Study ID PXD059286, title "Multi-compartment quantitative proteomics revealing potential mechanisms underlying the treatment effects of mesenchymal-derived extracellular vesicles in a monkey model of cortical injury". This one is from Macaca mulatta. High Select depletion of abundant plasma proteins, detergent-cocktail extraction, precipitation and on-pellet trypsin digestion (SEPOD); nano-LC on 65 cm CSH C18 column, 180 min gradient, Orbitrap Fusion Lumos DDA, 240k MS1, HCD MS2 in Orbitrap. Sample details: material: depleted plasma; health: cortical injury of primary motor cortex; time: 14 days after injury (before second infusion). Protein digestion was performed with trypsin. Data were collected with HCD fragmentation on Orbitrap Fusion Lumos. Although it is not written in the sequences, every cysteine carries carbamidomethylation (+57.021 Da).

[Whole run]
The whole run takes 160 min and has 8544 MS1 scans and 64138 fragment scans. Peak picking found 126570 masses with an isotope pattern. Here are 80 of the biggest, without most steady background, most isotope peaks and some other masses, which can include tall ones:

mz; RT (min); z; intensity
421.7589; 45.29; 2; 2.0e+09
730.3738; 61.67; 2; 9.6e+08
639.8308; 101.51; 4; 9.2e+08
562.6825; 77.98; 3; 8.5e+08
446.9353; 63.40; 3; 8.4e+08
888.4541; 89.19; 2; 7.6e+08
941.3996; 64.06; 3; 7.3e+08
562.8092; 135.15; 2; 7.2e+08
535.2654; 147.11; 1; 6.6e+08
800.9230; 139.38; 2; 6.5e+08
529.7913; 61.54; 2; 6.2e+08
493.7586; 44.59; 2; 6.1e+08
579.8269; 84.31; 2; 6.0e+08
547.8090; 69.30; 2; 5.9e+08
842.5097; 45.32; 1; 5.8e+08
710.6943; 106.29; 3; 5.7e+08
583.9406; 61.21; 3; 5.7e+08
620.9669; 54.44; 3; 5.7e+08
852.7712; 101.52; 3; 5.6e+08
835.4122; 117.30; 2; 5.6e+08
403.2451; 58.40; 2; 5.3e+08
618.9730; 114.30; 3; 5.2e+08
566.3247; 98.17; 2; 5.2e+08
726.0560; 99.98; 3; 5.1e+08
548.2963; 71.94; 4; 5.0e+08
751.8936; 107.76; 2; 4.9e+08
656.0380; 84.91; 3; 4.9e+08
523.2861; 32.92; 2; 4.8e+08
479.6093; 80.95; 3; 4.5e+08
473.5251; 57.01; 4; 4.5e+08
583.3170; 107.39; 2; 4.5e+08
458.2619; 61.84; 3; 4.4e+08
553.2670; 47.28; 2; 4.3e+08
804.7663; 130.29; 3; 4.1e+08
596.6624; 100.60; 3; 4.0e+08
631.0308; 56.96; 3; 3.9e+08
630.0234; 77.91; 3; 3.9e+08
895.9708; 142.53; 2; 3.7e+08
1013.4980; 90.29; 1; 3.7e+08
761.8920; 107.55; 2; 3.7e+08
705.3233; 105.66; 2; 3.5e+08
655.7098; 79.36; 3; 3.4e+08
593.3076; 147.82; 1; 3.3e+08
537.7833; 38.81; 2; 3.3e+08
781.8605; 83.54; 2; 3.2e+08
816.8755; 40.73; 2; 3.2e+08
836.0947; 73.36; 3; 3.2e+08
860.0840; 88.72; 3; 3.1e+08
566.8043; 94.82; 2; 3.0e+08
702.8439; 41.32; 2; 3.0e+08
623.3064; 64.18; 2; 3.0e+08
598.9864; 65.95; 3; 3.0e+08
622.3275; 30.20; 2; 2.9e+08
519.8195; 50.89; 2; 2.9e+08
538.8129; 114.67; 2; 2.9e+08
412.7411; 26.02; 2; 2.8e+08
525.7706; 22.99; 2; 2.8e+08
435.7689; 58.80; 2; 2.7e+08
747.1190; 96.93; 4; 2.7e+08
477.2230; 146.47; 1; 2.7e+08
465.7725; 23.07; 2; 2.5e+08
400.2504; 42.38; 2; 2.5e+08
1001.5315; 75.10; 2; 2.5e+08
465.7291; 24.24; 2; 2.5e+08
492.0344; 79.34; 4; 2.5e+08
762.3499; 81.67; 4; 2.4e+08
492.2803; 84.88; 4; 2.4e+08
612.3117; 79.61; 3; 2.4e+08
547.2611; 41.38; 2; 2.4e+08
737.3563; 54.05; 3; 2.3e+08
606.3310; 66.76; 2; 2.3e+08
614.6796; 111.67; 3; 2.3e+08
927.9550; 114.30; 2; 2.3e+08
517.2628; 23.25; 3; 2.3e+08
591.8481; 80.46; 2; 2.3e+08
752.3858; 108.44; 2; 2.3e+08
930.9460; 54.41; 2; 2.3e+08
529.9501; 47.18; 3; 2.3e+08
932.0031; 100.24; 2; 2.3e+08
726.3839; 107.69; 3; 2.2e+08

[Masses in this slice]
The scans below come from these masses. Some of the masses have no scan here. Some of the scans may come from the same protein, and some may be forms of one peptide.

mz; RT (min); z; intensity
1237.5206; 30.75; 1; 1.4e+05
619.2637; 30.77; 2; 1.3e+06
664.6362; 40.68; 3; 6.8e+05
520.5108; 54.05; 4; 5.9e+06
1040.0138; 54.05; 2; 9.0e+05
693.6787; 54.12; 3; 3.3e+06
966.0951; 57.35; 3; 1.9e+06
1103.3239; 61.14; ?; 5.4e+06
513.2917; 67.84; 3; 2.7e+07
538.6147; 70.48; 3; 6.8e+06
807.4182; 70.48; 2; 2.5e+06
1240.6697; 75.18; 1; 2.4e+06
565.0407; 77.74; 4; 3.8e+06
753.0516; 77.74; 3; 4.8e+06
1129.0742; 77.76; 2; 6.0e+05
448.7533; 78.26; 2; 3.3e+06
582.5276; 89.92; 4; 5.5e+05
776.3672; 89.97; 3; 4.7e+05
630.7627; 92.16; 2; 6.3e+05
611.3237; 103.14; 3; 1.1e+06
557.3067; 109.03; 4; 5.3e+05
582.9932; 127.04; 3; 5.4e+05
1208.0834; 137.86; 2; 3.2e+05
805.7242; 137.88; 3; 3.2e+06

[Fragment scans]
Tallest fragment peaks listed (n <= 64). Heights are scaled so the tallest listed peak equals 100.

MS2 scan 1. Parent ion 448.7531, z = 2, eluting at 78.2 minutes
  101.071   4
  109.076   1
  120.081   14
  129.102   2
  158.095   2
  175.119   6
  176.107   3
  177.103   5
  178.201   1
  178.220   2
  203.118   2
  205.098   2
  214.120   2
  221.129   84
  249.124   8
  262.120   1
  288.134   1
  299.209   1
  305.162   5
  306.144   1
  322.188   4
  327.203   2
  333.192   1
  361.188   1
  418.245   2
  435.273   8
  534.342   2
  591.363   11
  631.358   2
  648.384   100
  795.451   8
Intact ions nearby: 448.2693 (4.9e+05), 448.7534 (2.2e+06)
Assignments: 175.119 y1 +R, 322.188 y2 +F, 435.273 y3 +I, 534.342 y4 +V, 591.363 y5 +G, 648.384 y6 +G, 795.451 y7 +F, 249.124 b2 +TF, 306.144 b3 +G, 158.095 y1-NH3, 305.162 y2-NH3, 418.245 y3-NH3, 631.358 y6-NH3, 288.134 b3-H2O, 221.129 a2, 177.103 int FG-CO, 205.098 int FG, 214.120 int GGV, 262.120 int FGG, 327.203 int GGVI, 361.188 int FGGV, 120.081 Imm-F
Likeliest peptide: TFGGVIFR (confidence 99%)

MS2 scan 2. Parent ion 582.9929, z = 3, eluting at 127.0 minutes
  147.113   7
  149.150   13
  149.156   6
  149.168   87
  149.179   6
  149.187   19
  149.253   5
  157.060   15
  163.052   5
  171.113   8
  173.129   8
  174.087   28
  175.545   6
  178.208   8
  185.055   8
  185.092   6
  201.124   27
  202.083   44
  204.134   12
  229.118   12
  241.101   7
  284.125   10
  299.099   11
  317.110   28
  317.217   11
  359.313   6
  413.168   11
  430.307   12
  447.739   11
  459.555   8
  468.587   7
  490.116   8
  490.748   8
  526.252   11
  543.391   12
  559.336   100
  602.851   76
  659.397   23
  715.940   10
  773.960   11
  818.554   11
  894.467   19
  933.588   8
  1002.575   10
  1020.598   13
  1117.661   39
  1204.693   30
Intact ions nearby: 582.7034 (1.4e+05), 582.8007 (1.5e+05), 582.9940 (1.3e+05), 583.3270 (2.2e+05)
Assignments: 147.113 y1 +K, 204.134 y2 +G, 317.217 y3 +L, 430.307 y4 +I, 543.391 y5 +I, 818.554 y7 +FK, 933.588 y8 +D, 1020.598 y9 +S, 1117.661 y10 +P, 559.336 y10^2, 1204.693 y11 +S, 602.851 y11^2, 659.397 y12^2 +L, 715.940 y13^2 +L, 202.083 b2 +NS, 317.110 b3 +D, 185.055 b2-NH3, 299.099 b3-H2O, 413.168 b4-NH3, 526.252 b5-NH3, 174.087 a2, 171.113 int LG, 173.129 int LS-CO, 185.092 int SP, 201.124 int LS, 229.118 int DL
Likeliest peptide: NSDLLSPSDFKIILGK (confidence 99%)

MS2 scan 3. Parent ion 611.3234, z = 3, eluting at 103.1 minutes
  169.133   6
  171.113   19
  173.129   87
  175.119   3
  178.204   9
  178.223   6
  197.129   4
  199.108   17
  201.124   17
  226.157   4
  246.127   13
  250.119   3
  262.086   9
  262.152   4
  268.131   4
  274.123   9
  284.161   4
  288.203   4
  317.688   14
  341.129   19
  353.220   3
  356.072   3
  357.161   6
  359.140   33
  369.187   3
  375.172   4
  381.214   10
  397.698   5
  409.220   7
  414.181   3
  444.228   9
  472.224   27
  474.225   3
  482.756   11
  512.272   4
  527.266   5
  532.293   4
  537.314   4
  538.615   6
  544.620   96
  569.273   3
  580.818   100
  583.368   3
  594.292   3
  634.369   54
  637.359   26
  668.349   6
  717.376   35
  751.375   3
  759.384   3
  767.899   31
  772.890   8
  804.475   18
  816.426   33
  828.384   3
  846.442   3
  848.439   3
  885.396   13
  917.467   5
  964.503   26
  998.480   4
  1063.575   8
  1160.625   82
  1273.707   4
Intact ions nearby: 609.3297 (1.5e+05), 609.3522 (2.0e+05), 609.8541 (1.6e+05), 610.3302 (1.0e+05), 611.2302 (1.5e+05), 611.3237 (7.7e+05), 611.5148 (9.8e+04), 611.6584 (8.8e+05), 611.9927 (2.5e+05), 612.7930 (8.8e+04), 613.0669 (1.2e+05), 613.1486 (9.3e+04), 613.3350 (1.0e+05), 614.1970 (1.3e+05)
Assignments: 175.119 y1 +R, 262.152 y2 +S, 409.220 y3 +F, 537.314 y4 +K, 634.369 y5 +P, 317.688 y5^2, 804.475 y7 +GL, 964.503 y8 +C, 482.756 y8^2, 1063.575 y9 +V, 532.293 y9^2, 1160.625 y10 +P, 580.818 y10^2, 1273.707 y11 +L, 637.359 y11^2, 717.376 y12^2 +C, 767.899 y13^2 +T, 512.272 y13^3, 816.426 y14^2 +P, 544.620 y14^3, 201.124 b2 +SL, 759.384 y13-NH3^2, 381.214 b4-H2O, 173.129 a2, 169.133 int PV-CO, 171.113 int GL, 197.129 int PV, 199.108 int PT, 226.157 int PK, 246.127 int CL-CO, 262.086 int TC, 274.123 int CL, 341.129 int PTC-H2O, 357.161 int PVC, 359.140 int PTC, 375.172 int TCL, 414.181 int PVCG, 472.224 int LPTC, 527.266 int PVCGL, 569.273 int PTCLP, 668.349 int PTCLPV
Likeliest peptide: SLPTCLPVCGLPKFSR (confidence 99%)

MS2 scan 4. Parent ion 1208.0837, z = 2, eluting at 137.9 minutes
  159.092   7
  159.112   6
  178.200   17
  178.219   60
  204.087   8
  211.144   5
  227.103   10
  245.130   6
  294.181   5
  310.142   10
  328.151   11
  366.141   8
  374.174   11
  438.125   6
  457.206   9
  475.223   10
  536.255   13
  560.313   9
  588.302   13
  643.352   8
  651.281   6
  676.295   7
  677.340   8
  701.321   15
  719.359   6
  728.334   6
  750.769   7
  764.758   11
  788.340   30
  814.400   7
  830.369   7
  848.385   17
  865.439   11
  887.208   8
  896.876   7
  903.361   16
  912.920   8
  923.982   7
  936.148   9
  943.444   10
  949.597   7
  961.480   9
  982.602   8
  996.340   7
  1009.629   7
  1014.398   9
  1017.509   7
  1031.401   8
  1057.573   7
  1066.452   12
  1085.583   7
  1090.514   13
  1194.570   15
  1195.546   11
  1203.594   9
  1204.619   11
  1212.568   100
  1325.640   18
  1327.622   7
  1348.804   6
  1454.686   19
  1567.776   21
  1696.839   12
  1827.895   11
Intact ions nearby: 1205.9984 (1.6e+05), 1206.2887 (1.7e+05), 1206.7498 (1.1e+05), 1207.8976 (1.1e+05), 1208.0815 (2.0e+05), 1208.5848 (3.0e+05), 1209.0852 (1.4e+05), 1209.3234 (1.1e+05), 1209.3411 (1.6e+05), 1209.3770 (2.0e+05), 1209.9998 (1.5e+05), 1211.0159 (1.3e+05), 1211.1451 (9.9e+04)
Assignments: 536.255 y4, 651.281 y5 +D, 788.340 y6 +H, 903.361 y7 +D, 1212.568 y10 +PIV, 1325.640 y11 +I, 1454.686 y12 +E, 1567.776 y13 +I, 1696.839 y14 +E, 1827.895 y15 +M, 245.130 b2 +FP, 374.174 b3 +E, 475.223 b4 +T, 588.302 b5 +L, 848.385 b7 +ME, 961.480 b8 +I, 1090.514 b9 +E, 1203.594 b10 +I, 1194.570 y10-H2O, 1195.546 y10-NH3, 457.206 b4-H2O, 701.321 b6-H2O, 830.369 b7-H2O, 943.444 b8-H2O, 560.313 a5, 211.144 int IP, 227.103 int PE, 310.142 int PET-H2O, 328.151 int PET
Likeliest peptide: FPETLMEIEIPIVDHDTCQK (confidence 99%)

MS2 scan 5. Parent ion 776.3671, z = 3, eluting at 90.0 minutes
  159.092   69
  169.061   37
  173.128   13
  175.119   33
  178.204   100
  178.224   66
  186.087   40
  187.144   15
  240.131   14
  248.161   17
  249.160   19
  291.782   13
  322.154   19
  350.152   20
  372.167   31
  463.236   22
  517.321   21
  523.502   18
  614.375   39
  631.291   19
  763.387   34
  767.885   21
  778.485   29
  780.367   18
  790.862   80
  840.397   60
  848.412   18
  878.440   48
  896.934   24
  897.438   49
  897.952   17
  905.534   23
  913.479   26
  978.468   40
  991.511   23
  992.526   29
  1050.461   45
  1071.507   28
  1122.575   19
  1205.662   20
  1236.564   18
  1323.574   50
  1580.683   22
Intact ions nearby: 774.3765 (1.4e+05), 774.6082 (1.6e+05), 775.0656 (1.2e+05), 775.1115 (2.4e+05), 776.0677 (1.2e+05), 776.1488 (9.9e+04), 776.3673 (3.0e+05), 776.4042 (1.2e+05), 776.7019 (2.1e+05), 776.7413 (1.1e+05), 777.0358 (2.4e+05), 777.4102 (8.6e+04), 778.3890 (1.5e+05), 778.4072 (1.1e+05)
Assignments: 175.119 y1 +R, 763.387 y6, 1050.461 y9 +GDD, 1323.574 y11 +SW, 790.862 y14^2 +GTV, 840.397 y15^2 +V, 896.934 y16^2 +L, 978.468 y17^2 +Y, 1071.507 y18^2 +W, 186.087 b2 +GQ, 372.167 b3 +W, 169.061 b2-NH3, 631.291 b5-NH3, 322.154 int WY-CO, 350.152 int WY, 463.236 int WYL, 159.092 Imm-W, 897.438 y16^2 isotope
Likeliest peptide: GQWYLVGTVSWGDDCGKKDR (confidence 99%)

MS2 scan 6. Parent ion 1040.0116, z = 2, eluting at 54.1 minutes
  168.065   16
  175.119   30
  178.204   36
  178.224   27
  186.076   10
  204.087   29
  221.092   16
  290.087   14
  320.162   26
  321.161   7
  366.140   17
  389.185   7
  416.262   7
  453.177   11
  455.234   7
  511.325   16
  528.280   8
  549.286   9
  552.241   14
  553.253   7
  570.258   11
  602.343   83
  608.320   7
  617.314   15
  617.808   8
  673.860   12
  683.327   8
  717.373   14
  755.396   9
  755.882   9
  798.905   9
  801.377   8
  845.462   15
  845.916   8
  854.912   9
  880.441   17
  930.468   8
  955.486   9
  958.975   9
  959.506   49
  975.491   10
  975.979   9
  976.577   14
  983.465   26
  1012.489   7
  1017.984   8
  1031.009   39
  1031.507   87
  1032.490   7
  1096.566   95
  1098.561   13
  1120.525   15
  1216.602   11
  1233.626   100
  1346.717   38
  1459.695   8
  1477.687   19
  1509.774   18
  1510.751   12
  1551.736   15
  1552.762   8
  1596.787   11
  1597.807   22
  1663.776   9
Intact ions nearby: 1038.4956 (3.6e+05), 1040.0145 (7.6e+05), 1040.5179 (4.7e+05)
Assignments: 175.119 y1 +R, 416.262 y3 +IQ, 602.343 y4 +W, 717.373 y5 +D, 845.462 y6 +K, 959.506 y7 +N, 1096.566 y8 +H, 1233.626 y9 +H, 617.314 y9^2, 1346.717 y10 +I, 673.860 y10^2, 1509.774 y11 +Y, 755.396 y11^2, 1596.787 y12 +S, 798.905 y12^2, 880.441 y13^2 +Y, 221.092 b2 +YG, 320.162 b3 +V, 570.258 b5 +YS, 983.465 b8 +YIH, 1120.525 b9 +H, 1477.687 b12 +NKD, 1663.776 b13 +W, 1216.602 y9-NH3, 552.241 b5-H2O, 1459.695 b12-H2O, 1031.009 parent-H2O^2, 1031.507 parent-NH3^2
Likeliest peptide: YGVYSYIHHNKDWIQR (confidence 99%)

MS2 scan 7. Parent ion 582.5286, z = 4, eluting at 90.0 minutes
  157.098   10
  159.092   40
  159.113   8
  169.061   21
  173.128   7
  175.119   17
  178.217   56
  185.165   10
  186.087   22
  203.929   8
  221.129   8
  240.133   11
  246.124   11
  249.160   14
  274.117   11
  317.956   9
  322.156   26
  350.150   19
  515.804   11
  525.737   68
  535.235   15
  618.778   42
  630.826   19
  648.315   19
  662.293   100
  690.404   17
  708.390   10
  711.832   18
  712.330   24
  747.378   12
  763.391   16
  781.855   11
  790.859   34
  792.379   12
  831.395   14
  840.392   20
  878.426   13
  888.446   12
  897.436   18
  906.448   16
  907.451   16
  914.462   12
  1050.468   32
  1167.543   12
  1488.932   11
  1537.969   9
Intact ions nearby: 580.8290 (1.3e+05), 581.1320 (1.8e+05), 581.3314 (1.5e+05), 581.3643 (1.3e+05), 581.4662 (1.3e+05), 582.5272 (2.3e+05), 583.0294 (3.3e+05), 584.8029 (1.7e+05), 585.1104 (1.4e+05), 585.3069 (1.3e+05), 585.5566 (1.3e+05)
The same neutral mass as scan 5, at another charge and at about the same time. The peaks in common include scan 5's b2, y1, y6, y9, y14^2 and y15^2.
Assignments: 175.119 y1 +R, 763.391 y6, 878.426 y7 +D, 1050.468 y9 +GD, 525.737 y9^2, 618.778 y10^2 +W, 662.293 y11^2 +S, 711.832 y12^2 +V, 790.859 y14^2 +GT, 840.392 y15^2 +V, 186.087 b2 +GQ, 535.235 b4 +WY, 648.315 b5 +L, 747.378 b6 +V, 781.855 y14-H2O^2, 831.395 y15-H2O^2, 169.061 b2-NH3, 157.098 int VG, 246.124 int SW-CO, 274.117 int SW, 322.156 int WY-CO, 350.150 int WY, 159.092 Imm-W, 712.330 y12^2 isotope
Likeliest peptide: GQWYLVGTVSWGDDCGKKDR (confidence 99%)

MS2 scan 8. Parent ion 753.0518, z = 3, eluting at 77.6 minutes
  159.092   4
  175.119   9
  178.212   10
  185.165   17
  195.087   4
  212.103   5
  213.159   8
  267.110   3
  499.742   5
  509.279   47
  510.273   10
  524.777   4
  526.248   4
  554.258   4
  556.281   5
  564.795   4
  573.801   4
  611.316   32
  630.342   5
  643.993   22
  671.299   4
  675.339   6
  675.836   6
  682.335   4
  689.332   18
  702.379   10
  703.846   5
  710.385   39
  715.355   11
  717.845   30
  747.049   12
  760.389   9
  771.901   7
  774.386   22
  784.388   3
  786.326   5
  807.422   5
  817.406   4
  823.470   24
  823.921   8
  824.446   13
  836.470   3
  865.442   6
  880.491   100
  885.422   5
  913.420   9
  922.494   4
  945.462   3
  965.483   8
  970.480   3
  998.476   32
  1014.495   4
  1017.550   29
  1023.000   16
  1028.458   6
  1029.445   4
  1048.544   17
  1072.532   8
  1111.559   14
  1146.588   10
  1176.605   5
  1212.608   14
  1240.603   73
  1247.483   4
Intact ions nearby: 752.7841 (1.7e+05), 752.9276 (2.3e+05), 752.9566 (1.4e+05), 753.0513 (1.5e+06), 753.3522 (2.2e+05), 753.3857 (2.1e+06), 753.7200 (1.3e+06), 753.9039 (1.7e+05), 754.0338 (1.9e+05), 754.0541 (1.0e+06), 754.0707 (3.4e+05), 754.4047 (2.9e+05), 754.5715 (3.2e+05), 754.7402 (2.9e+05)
Assignments: 175.119 y1 +R, 510.273 y4 +FST, 611.316 y5 +T, 710.385 y6 +V, 823.470 y7 +L, 880.491 y8 +G, 1017.550 y9 +H, 509.279 y9^2, 1146.588 y10 +E, 573.801 y10^2, 630.342 y11^2 +L, 771.901 y14^2 +PGE, 807.422 y15^2 +A, 965.483 y17^2 +CR, 643.993 y17^3, 1023.000 y18^2 +D, 682.335 y18^3, 1072.532 y19^2 +V, 213.159 b2 +IV, 715.355 b6, 998.476 b9 +PGE, 499.742 b9^2, 1111.559 b10 +L, 556.281 b10^2, 1240.603 b11 +E, 689.332 b12^2 +H, 717.845 b13^2 +G, 774.386 b14^2 +L, 823.921 b15^2 +V, 564.795 y10-H2O^2, 1014.495 y18-NH3^2, 865.442 b16-H2O^2, 185.165 a2, 970.480 a9, 1212.608 a11, 747.049 parent-H2O^3, 195.087 int HG, 267.110 int EH, 526.248 int PGELE
Likeliest peptide: IVDCRAPGELEHGLVTFSTR (confidence 99%)

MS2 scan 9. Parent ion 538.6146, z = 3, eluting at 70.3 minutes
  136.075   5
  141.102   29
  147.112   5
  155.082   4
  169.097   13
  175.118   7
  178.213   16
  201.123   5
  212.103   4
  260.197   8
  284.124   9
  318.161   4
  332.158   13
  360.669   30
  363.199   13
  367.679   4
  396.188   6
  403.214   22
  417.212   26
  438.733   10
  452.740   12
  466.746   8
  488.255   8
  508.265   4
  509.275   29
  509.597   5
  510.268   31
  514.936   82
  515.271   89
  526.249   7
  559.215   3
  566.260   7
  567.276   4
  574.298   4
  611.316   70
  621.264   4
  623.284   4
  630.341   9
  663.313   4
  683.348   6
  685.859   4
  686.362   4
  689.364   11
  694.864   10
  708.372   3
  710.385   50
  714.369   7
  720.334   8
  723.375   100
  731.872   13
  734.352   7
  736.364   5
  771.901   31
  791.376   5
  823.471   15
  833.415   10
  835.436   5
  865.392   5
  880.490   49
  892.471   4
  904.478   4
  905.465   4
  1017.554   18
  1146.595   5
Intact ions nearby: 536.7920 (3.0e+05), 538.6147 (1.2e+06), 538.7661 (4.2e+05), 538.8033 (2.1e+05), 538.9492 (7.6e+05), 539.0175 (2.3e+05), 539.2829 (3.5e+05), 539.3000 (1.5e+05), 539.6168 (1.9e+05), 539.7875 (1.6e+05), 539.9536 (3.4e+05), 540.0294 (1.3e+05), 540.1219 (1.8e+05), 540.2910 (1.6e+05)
Against scan 8, this peptide measures about 643.31 Da lighter. The peaks in common include that scan's y6, y7, y8, y9, y9^2, y10, y11^2 and y14^2. Moved by the same mass, divided by the ion's charge: scan 8's b12^2 to 367.679 (b7^2 here), b13^2 to 396.188 (b8^2 here).
Assignments: 175.118 y1 +R, 363.199 y3 +ST, 510.268 y4 +F, 611.316 y5 +T, 710.385 y6 +V, 823.471 y7 +L, 880.490 y8 +G, 1017.554 y9 +H, 509.275 y9^2, 1146.595 y10 +E, 630.341 y11^2 +L, 694.864 y12^2 +E, 723.375 y13^2 +G, 771.901 y14^2 +P, 514.936 y14^3, 169.097 b2 +AP, 734.352 b7, 367.679 b7^2, 791.376 b8 +G, 396.188 b8^2, 685.859 y12-H2O^2, 714.369 y13-H2O^2, 141.102 a2, 155.082 int PG, 201.123 int VT, 284.124 int PGE, 526.249 int PGELE, 663.313 int PGELEH, 515.271 y14^3 isotope, 686.362 y12-H2O^2 isotope
Likeliest peptide: APGELEHGLVTFSTR (confidence 99%)

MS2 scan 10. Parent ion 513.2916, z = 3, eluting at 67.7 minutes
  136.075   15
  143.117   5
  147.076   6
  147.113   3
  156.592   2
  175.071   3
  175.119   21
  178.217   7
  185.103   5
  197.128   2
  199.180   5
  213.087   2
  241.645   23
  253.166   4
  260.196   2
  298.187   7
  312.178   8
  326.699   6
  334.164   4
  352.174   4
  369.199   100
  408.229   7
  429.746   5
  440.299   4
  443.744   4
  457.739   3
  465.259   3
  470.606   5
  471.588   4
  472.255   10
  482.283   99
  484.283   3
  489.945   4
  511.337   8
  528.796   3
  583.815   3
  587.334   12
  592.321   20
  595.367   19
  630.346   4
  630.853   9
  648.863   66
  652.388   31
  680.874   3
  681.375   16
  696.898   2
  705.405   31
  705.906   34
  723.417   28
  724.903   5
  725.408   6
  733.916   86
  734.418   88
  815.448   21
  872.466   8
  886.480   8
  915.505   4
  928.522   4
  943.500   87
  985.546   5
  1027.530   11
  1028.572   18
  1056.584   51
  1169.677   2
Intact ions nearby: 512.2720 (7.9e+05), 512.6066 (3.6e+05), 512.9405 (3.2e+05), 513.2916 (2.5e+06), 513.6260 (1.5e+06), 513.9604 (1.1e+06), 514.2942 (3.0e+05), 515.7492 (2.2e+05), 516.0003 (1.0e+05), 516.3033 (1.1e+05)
Assignments: 175.119 y1 +R, 312.178 y2 +H, 156.592 y2^2, 369.199 y3 +G, 185.103 y3^2, 482.283 y4 +L, 241.645 y4^2, 595.367 y5 +L, 298.187 y5^2, 652.388 y6 +G, 326.699 y6^2, 815.448 y7 +Y, 408.229 y7^2, 1027.530 y9 +PD, 592.321 y10^2 +R, 648.863 y11^2 +L, 705.405 y12^2 +L, 470.606 y12^3, 733.916 y13^2 +G, 511.337 b5, 723.417 b7 +PD, 886.480 b8 +Y, 443.744 b8^2, 943.500 b9 +G, 472.255 b9^2, 1056.584 b10 +L, 528.796 b10^2, 1169.677 b11 +L, 352.174 y3-NH3, 465.259 y4-NH3, 696.898 y12-NH3^2, 724.903 y13-H2O^2, 725.408 y13-NH3^2, 915.505 a9, 213.087 int PD, 440.299 int GLLR, 136.075 Imm-Y, 705.906 y12^2 isotope, 734.418 y13^2 isotope
Likeliest peptide: AGLLRPDYGLLGHR (confidence 75%); alternatively another sequence or form (confidence 25%)

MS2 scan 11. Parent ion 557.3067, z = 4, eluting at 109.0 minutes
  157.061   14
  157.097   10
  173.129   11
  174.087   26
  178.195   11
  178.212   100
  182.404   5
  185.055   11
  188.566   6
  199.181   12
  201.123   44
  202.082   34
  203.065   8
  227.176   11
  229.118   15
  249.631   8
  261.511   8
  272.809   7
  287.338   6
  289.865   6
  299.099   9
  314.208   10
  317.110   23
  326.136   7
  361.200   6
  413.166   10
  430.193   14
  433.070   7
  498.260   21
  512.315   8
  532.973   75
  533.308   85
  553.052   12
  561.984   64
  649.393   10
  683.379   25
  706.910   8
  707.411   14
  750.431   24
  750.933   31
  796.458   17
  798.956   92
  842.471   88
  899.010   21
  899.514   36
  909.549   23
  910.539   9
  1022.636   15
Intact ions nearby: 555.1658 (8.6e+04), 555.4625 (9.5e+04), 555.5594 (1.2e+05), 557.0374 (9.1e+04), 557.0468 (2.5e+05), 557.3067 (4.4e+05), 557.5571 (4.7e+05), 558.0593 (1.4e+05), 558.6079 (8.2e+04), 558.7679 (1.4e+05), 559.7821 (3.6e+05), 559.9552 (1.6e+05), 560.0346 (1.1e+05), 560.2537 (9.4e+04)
Relative to scan 2, the neutral mass is about 479.24 Da heavier. The peaks in common include that scan's b2 and b3. Moved by the same mass, divided by the ion's charge: that scan's y2 to 683.379 (y5 here), y3 to 796.458 (y6 here), y4 to 909.549 (y7 here), y5 to 1022.636 (y8 here), y10^2 to 798.956 (y13^2 here).
Assignments: 361.200 y2 +WR, 498.260 y3 +H, 249.631 y3^2, 683.379 y5 +GK, 796.458 y6 +L, 909.549 y7 +I, 1022.636 y8 +I, 649.393 y10^2 +FK, 706.910 y11^2 +D, 750.431 y12^2 +S, 798.956 y13^2 +P, 532.973 y13^3, 842.471 y14^2 +S, 561.984 y14^3, 899.010 y15^2 +L, 202.082 b2 +NS, 317.110 b3 +D, 430.193 b4 +L, 185.055 b2-NH3, 299.099 b3-H2O, 413.166 b4-NH3, 174.087 a2, 553.052 parent-NH3^4, 173.129 int LS-CO, 199.181 int LL-CO, 201.123 int LS, 203.065 int SD, 227.176 int LL, 229.118 int DL, 314.208 int LLS, 533.308 y13^3 isotope, 750.933 y12^2 isotope, 899.514 y15^2 isotope
Likeliest peptide: NSDLLSPSDFKIILGKHWR (confidence 99%)

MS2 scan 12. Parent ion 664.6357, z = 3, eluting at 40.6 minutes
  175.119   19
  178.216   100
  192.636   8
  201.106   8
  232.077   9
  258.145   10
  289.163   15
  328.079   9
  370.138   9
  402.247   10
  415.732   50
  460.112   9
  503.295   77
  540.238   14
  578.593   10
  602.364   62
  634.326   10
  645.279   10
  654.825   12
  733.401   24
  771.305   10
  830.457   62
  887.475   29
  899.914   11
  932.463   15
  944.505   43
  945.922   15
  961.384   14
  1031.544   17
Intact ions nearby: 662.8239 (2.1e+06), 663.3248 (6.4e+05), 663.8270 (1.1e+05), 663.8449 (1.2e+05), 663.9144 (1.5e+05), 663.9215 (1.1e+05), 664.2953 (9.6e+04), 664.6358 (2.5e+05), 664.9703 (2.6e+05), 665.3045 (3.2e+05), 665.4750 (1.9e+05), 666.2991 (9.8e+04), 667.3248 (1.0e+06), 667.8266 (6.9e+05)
Assignments: 175.119 y1 +R, 289.163 y2 +N, 402.247 y3 +L, 503.295 y4 +T, 602.364 y5 +V, 733.401 y6 +M, 830.457 y7 +P, 415.732 y7^2, 887.475 y8 +G, 944.505 y9 +G, 1031.544 y10 +S, 961.384 b10, 540.238 b6-H2O, 771.305 b8-H2O, 232.077 int AC
Likeliest peptide: EGGKDACAGDSGGPMVTLNR (confidence 99%)

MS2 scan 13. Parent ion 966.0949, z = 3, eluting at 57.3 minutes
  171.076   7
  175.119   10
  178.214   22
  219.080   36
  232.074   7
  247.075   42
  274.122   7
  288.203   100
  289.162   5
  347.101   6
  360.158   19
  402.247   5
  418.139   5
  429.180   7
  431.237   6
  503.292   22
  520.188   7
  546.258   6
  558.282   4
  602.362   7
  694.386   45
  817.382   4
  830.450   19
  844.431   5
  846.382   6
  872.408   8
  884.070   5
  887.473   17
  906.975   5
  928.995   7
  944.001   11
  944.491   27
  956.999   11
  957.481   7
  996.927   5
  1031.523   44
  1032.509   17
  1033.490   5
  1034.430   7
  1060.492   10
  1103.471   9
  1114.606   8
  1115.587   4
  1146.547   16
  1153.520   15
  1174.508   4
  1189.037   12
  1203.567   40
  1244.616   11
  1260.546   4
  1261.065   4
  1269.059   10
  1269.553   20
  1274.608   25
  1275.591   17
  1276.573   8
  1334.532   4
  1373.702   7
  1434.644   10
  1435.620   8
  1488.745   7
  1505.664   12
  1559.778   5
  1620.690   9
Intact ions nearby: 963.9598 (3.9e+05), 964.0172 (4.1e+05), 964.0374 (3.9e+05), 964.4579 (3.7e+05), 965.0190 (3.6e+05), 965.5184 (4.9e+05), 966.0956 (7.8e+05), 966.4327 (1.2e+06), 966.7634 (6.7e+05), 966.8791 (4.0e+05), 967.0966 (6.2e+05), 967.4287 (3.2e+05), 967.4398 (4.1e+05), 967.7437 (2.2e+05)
Against scan 12, the neutral mass is about 904.38 Da heavier. Shared peaks include that scan's y2, y3, y4, y5, y7, y8, y9 and y10.
Assignments: 175.119 y1 +R, 289.162 y2 +N, 402.247 y3 +L, 503.292 y4 +T, 602.362 y5 +V, 830.450 y7 +PM, 887.473 y8 +G, 944.491 y9 +G, 1031.523 y10 +S, 1146.547 y11 +D, 1203.567 y12 +G, 1274.608 y13 +A, 1434.644 y14 +C, 1505.664 y15 +A, 1620.690 y16 +D, 1060.492 y21^2, 1153.520 y23^2 +GE, 1189.037 y24^2 +A, 1269.059 y25^2 +C, 884.070 y26^3 +I, 247.075 b2 +DM, 360.158 b3 +I, 520.188 b4 +C, 1034.430 b9, 1276.573 b12 +GGK, 1260.546 y25-NH3^2, 219.080 a2, 232.074 int CA, 274.122 int IC, 347.101 int DAC, 418.139 int CAGE, 1269.553 y25^2 isotope
Likeliest peptide: DMICAGEKEGGKDACAGDSGGPMVTLNR (confidence 99%)

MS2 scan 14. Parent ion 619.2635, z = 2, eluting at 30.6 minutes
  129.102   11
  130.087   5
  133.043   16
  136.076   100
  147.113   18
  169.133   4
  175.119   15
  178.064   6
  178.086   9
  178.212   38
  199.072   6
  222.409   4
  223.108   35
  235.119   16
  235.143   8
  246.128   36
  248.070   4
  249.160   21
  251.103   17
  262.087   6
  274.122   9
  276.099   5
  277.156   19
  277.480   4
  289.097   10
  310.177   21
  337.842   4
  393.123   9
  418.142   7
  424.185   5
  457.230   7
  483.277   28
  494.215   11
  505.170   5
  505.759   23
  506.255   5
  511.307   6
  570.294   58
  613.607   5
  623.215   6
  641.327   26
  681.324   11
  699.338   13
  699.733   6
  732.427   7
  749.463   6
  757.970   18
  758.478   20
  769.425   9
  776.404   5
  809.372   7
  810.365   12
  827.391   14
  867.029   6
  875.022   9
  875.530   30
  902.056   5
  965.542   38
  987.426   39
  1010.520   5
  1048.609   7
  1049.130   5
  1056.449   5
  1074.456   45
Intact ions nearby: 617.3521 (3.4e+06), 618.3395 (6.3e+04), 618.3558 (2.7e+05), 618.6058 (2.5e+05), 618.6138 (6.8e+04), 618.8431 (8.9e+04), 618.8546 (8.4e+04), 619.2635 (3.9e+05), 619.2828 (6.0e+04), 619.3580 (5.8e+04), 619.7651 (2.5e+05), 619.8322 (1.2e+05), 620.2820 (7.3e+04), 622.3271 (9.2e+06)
Assignments: 147.113 y1 +K, 310.177 y2 +Y, 570.294 y4 +PY, 699.338 y5 +E, 827.391 y6 +Q, 987.426 y7 +C, 494.215 y7^2, 1074.456 y8 +S, 251.103 b2 +YS, 129.102 y1-H2O, 130.087 y1-NH3, 681.324 y5-H2O, 810.365 y6-NH3, 1056.449 y8-H2O, 393.123 b3-H2O, 223.108 a2, 248.070 int SC, 289.097 int CQ, 418.142 int CQE, 424.185 int PYY, 505.170 int SCQE, 133.043 Imm-C(cam), 136.076 Imm-Y
Likeliest peptide: YSCQEPYYK (confidence 99%)

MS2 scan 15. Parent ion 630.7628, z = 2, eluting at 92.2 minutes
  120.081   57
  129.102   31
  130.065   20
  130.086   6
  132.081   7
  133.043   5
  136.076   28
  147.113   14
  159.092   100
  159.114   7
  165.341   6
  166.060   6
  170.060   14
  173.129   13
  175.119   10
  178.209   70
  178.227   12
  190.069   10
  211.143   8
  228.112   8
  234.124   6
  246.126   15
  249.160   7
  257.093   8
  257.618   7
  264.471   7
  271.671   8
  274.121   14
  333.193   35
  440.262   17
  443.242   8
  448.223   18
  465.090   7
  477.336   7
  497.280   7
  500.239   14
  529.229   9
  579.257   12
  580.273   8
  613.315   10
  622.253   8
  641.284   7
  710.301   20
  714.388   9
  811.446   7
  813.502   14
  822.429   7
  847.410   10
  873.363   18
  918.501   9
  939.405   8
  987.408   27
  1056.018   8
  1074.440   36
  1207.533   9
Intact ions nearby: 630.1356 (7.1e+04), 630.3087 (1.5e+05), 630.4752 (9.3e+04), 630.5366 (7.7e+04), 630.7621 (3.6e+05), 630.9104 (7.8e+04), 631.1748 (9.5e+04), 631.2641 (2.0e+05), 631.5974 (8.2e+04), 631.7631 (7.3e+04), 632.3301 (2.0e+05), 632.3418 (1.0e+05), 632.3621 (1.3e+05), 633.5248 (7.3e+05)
Assignments: 147.113 y1 +K, 333.193 y2 +W, 448.223 y3 +D, 579.257 y4 +M, 710.301 y5 +M, 873.363 y6 +Y, 987.408 y7 +N, 1074.440 y8 +S, 274.121 b2 +WS, 129.102 y1-H2O, 130.086 y1-NH3, 246.126 a2, 622.253 parent-NH3^2, 136.076 Imm-Y, 159.092 Imm-W
Likeliest peptide: WSNYMMDWK (confidence 99%)

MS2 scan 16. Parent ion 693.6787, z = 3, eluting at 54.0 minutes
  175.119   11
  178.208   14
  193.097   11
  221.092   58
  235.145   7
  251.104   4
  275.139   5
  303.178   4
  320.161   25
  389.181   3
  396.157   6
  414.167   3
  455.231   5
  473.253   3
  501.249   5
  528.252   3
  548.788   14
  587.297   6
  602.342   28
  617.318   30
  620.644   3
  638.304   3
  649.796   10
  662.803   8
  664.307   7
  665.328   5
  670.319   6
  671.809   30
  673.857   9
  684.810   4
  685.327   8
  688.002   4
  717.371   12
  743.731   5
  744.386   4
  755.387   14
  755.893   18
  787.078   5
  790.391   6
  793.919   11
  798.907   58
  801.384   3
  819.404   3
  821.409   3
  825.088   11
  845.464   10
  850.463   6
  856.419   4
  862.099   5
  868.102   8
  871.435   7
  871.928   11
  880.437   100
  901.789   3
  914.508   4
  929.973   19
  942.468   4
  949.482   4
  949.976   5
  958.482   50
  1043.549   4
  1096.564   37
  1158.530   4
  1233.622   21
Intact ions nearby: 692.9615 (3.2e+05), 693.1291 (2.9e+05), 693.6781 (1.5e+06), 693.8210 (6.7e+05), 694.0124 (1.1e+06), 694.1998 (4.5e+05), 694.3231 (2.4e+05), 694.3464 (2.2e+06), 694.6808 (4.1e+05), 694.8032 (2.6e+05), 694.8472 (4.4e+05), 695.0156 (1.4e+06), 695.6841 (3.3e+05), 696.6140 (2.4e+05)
The same neutral mass as scan 6, at another charge and at about the same time. Shared peaks include scan 6's y6, y8, y9, y9^2, y10^2, y11^2, y12^2 and y13^2.
Assignments: 175.119 y1 +R, 303.178 y2 +Q, 602.342 y4 +WI, 717.371 y5 +D, 845.464 y6 +K, 1096.564 y8 +HN, 548.788 y8^2, 1233.622 y9 +H, 617.318 y9^2, 673.857 y10^2 +I, 755.387 y11^2 +Y, 798.907 y12^2 +S, 880.437 y13^2 +Y, 587.297 y13^3, 929.973 y14^2 +V, 958.482 y15^2 +G, 221.092 b2 +YG, 320.161 b3 +V, 790.391 y12-NH3^2, 871.435 y13-H2O^2, 871.928 y13-NH3^2, 949.482 y15-H2O^2, 949.976 y15-NH3^2, 193.097 a2, 688.002 parent-NH3^3, 251.104 int YS, 396.157 int YSY-H2O, 414.167 int YSY, 501.249 int SYIH, 755.893 y11^2 isotope
Likeliest peptide: YGVYSYIHHNKDWIQR (confidence 99%)

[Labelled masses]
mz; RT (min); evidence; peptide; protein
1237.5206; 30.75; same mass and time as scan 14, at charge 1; YSCQEPYYK; MASP1
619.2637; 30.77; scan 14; YSCQEPYYK; MASP1
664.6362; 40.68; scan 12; EGGKDACAGDSGGPMVTLNR; MASP1
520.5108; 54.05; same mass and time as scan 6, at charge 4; YGVYSYIHHNKDWIQR; MASP1
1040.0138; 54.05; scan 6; YGVYSYIHHNKDWIQR; MASP1
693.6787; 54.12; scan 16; YGVYSYIHHNKDWIQR; MASP1
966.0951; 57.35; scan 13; DMICAGEKEGGKDACAGDSGGPMVTLNR; MASP1
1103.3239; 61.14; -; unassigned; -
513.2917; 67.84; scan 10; AGLLRPDYGLLGHR (uncertain); -
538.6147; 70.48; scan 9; APGELEHGLVTFSTR; MASP1
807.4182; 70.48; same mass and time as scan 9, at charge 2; APGELEHGLVTFSTR; MASP1
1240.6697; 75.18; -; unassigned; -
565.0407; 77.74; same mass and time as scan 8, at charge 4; IVDCRAPGELEHGLVTFSTR; MASP1
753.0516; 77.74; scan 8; IVDCRAPGELEHGLVTFSTR; MASP1
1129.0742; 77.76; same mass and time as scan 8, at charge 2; IVDCRAPGELEHGLVTFSTR; MASP1
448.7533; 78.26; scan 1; TFGGVIFR; LYPD8
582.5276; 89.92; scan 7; GQWYLVGTVSWGDDCGKKDR; MASP1
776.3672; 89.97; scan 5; GQWYLVGTVSWGDDCGKKDR; MASP1
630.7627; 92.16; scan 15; WSNYMMDWK; BCHE
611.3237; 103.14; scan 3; SLPTCLPVCGLPKFSR; MASP1
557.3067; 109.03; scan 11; NSDLLSPSDFKIILGKHWR; MASP1
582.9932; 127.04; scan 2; NSDLLSPSDFKIILGK; MASP1
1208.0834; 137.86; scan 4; FPETLMEIEIPIVDHDTCQK; MASP1
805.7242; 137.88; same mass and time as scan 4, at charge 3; FPETLMEIEIPIVDHDTCQK; MASP1

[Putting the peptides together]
- Scans 2, 3, 4, 5, 6, 7, 8, 9, 11, 12, 13, 14 and 16: 11 peptides of Mannan-binding lectin serine protease 1 (MASP1, A0A5F8A9D1). These scans cover residues 364-383, 395-403, 428-443, 505-523, 597-616, 628-655 and 658-693 of its 699 residues.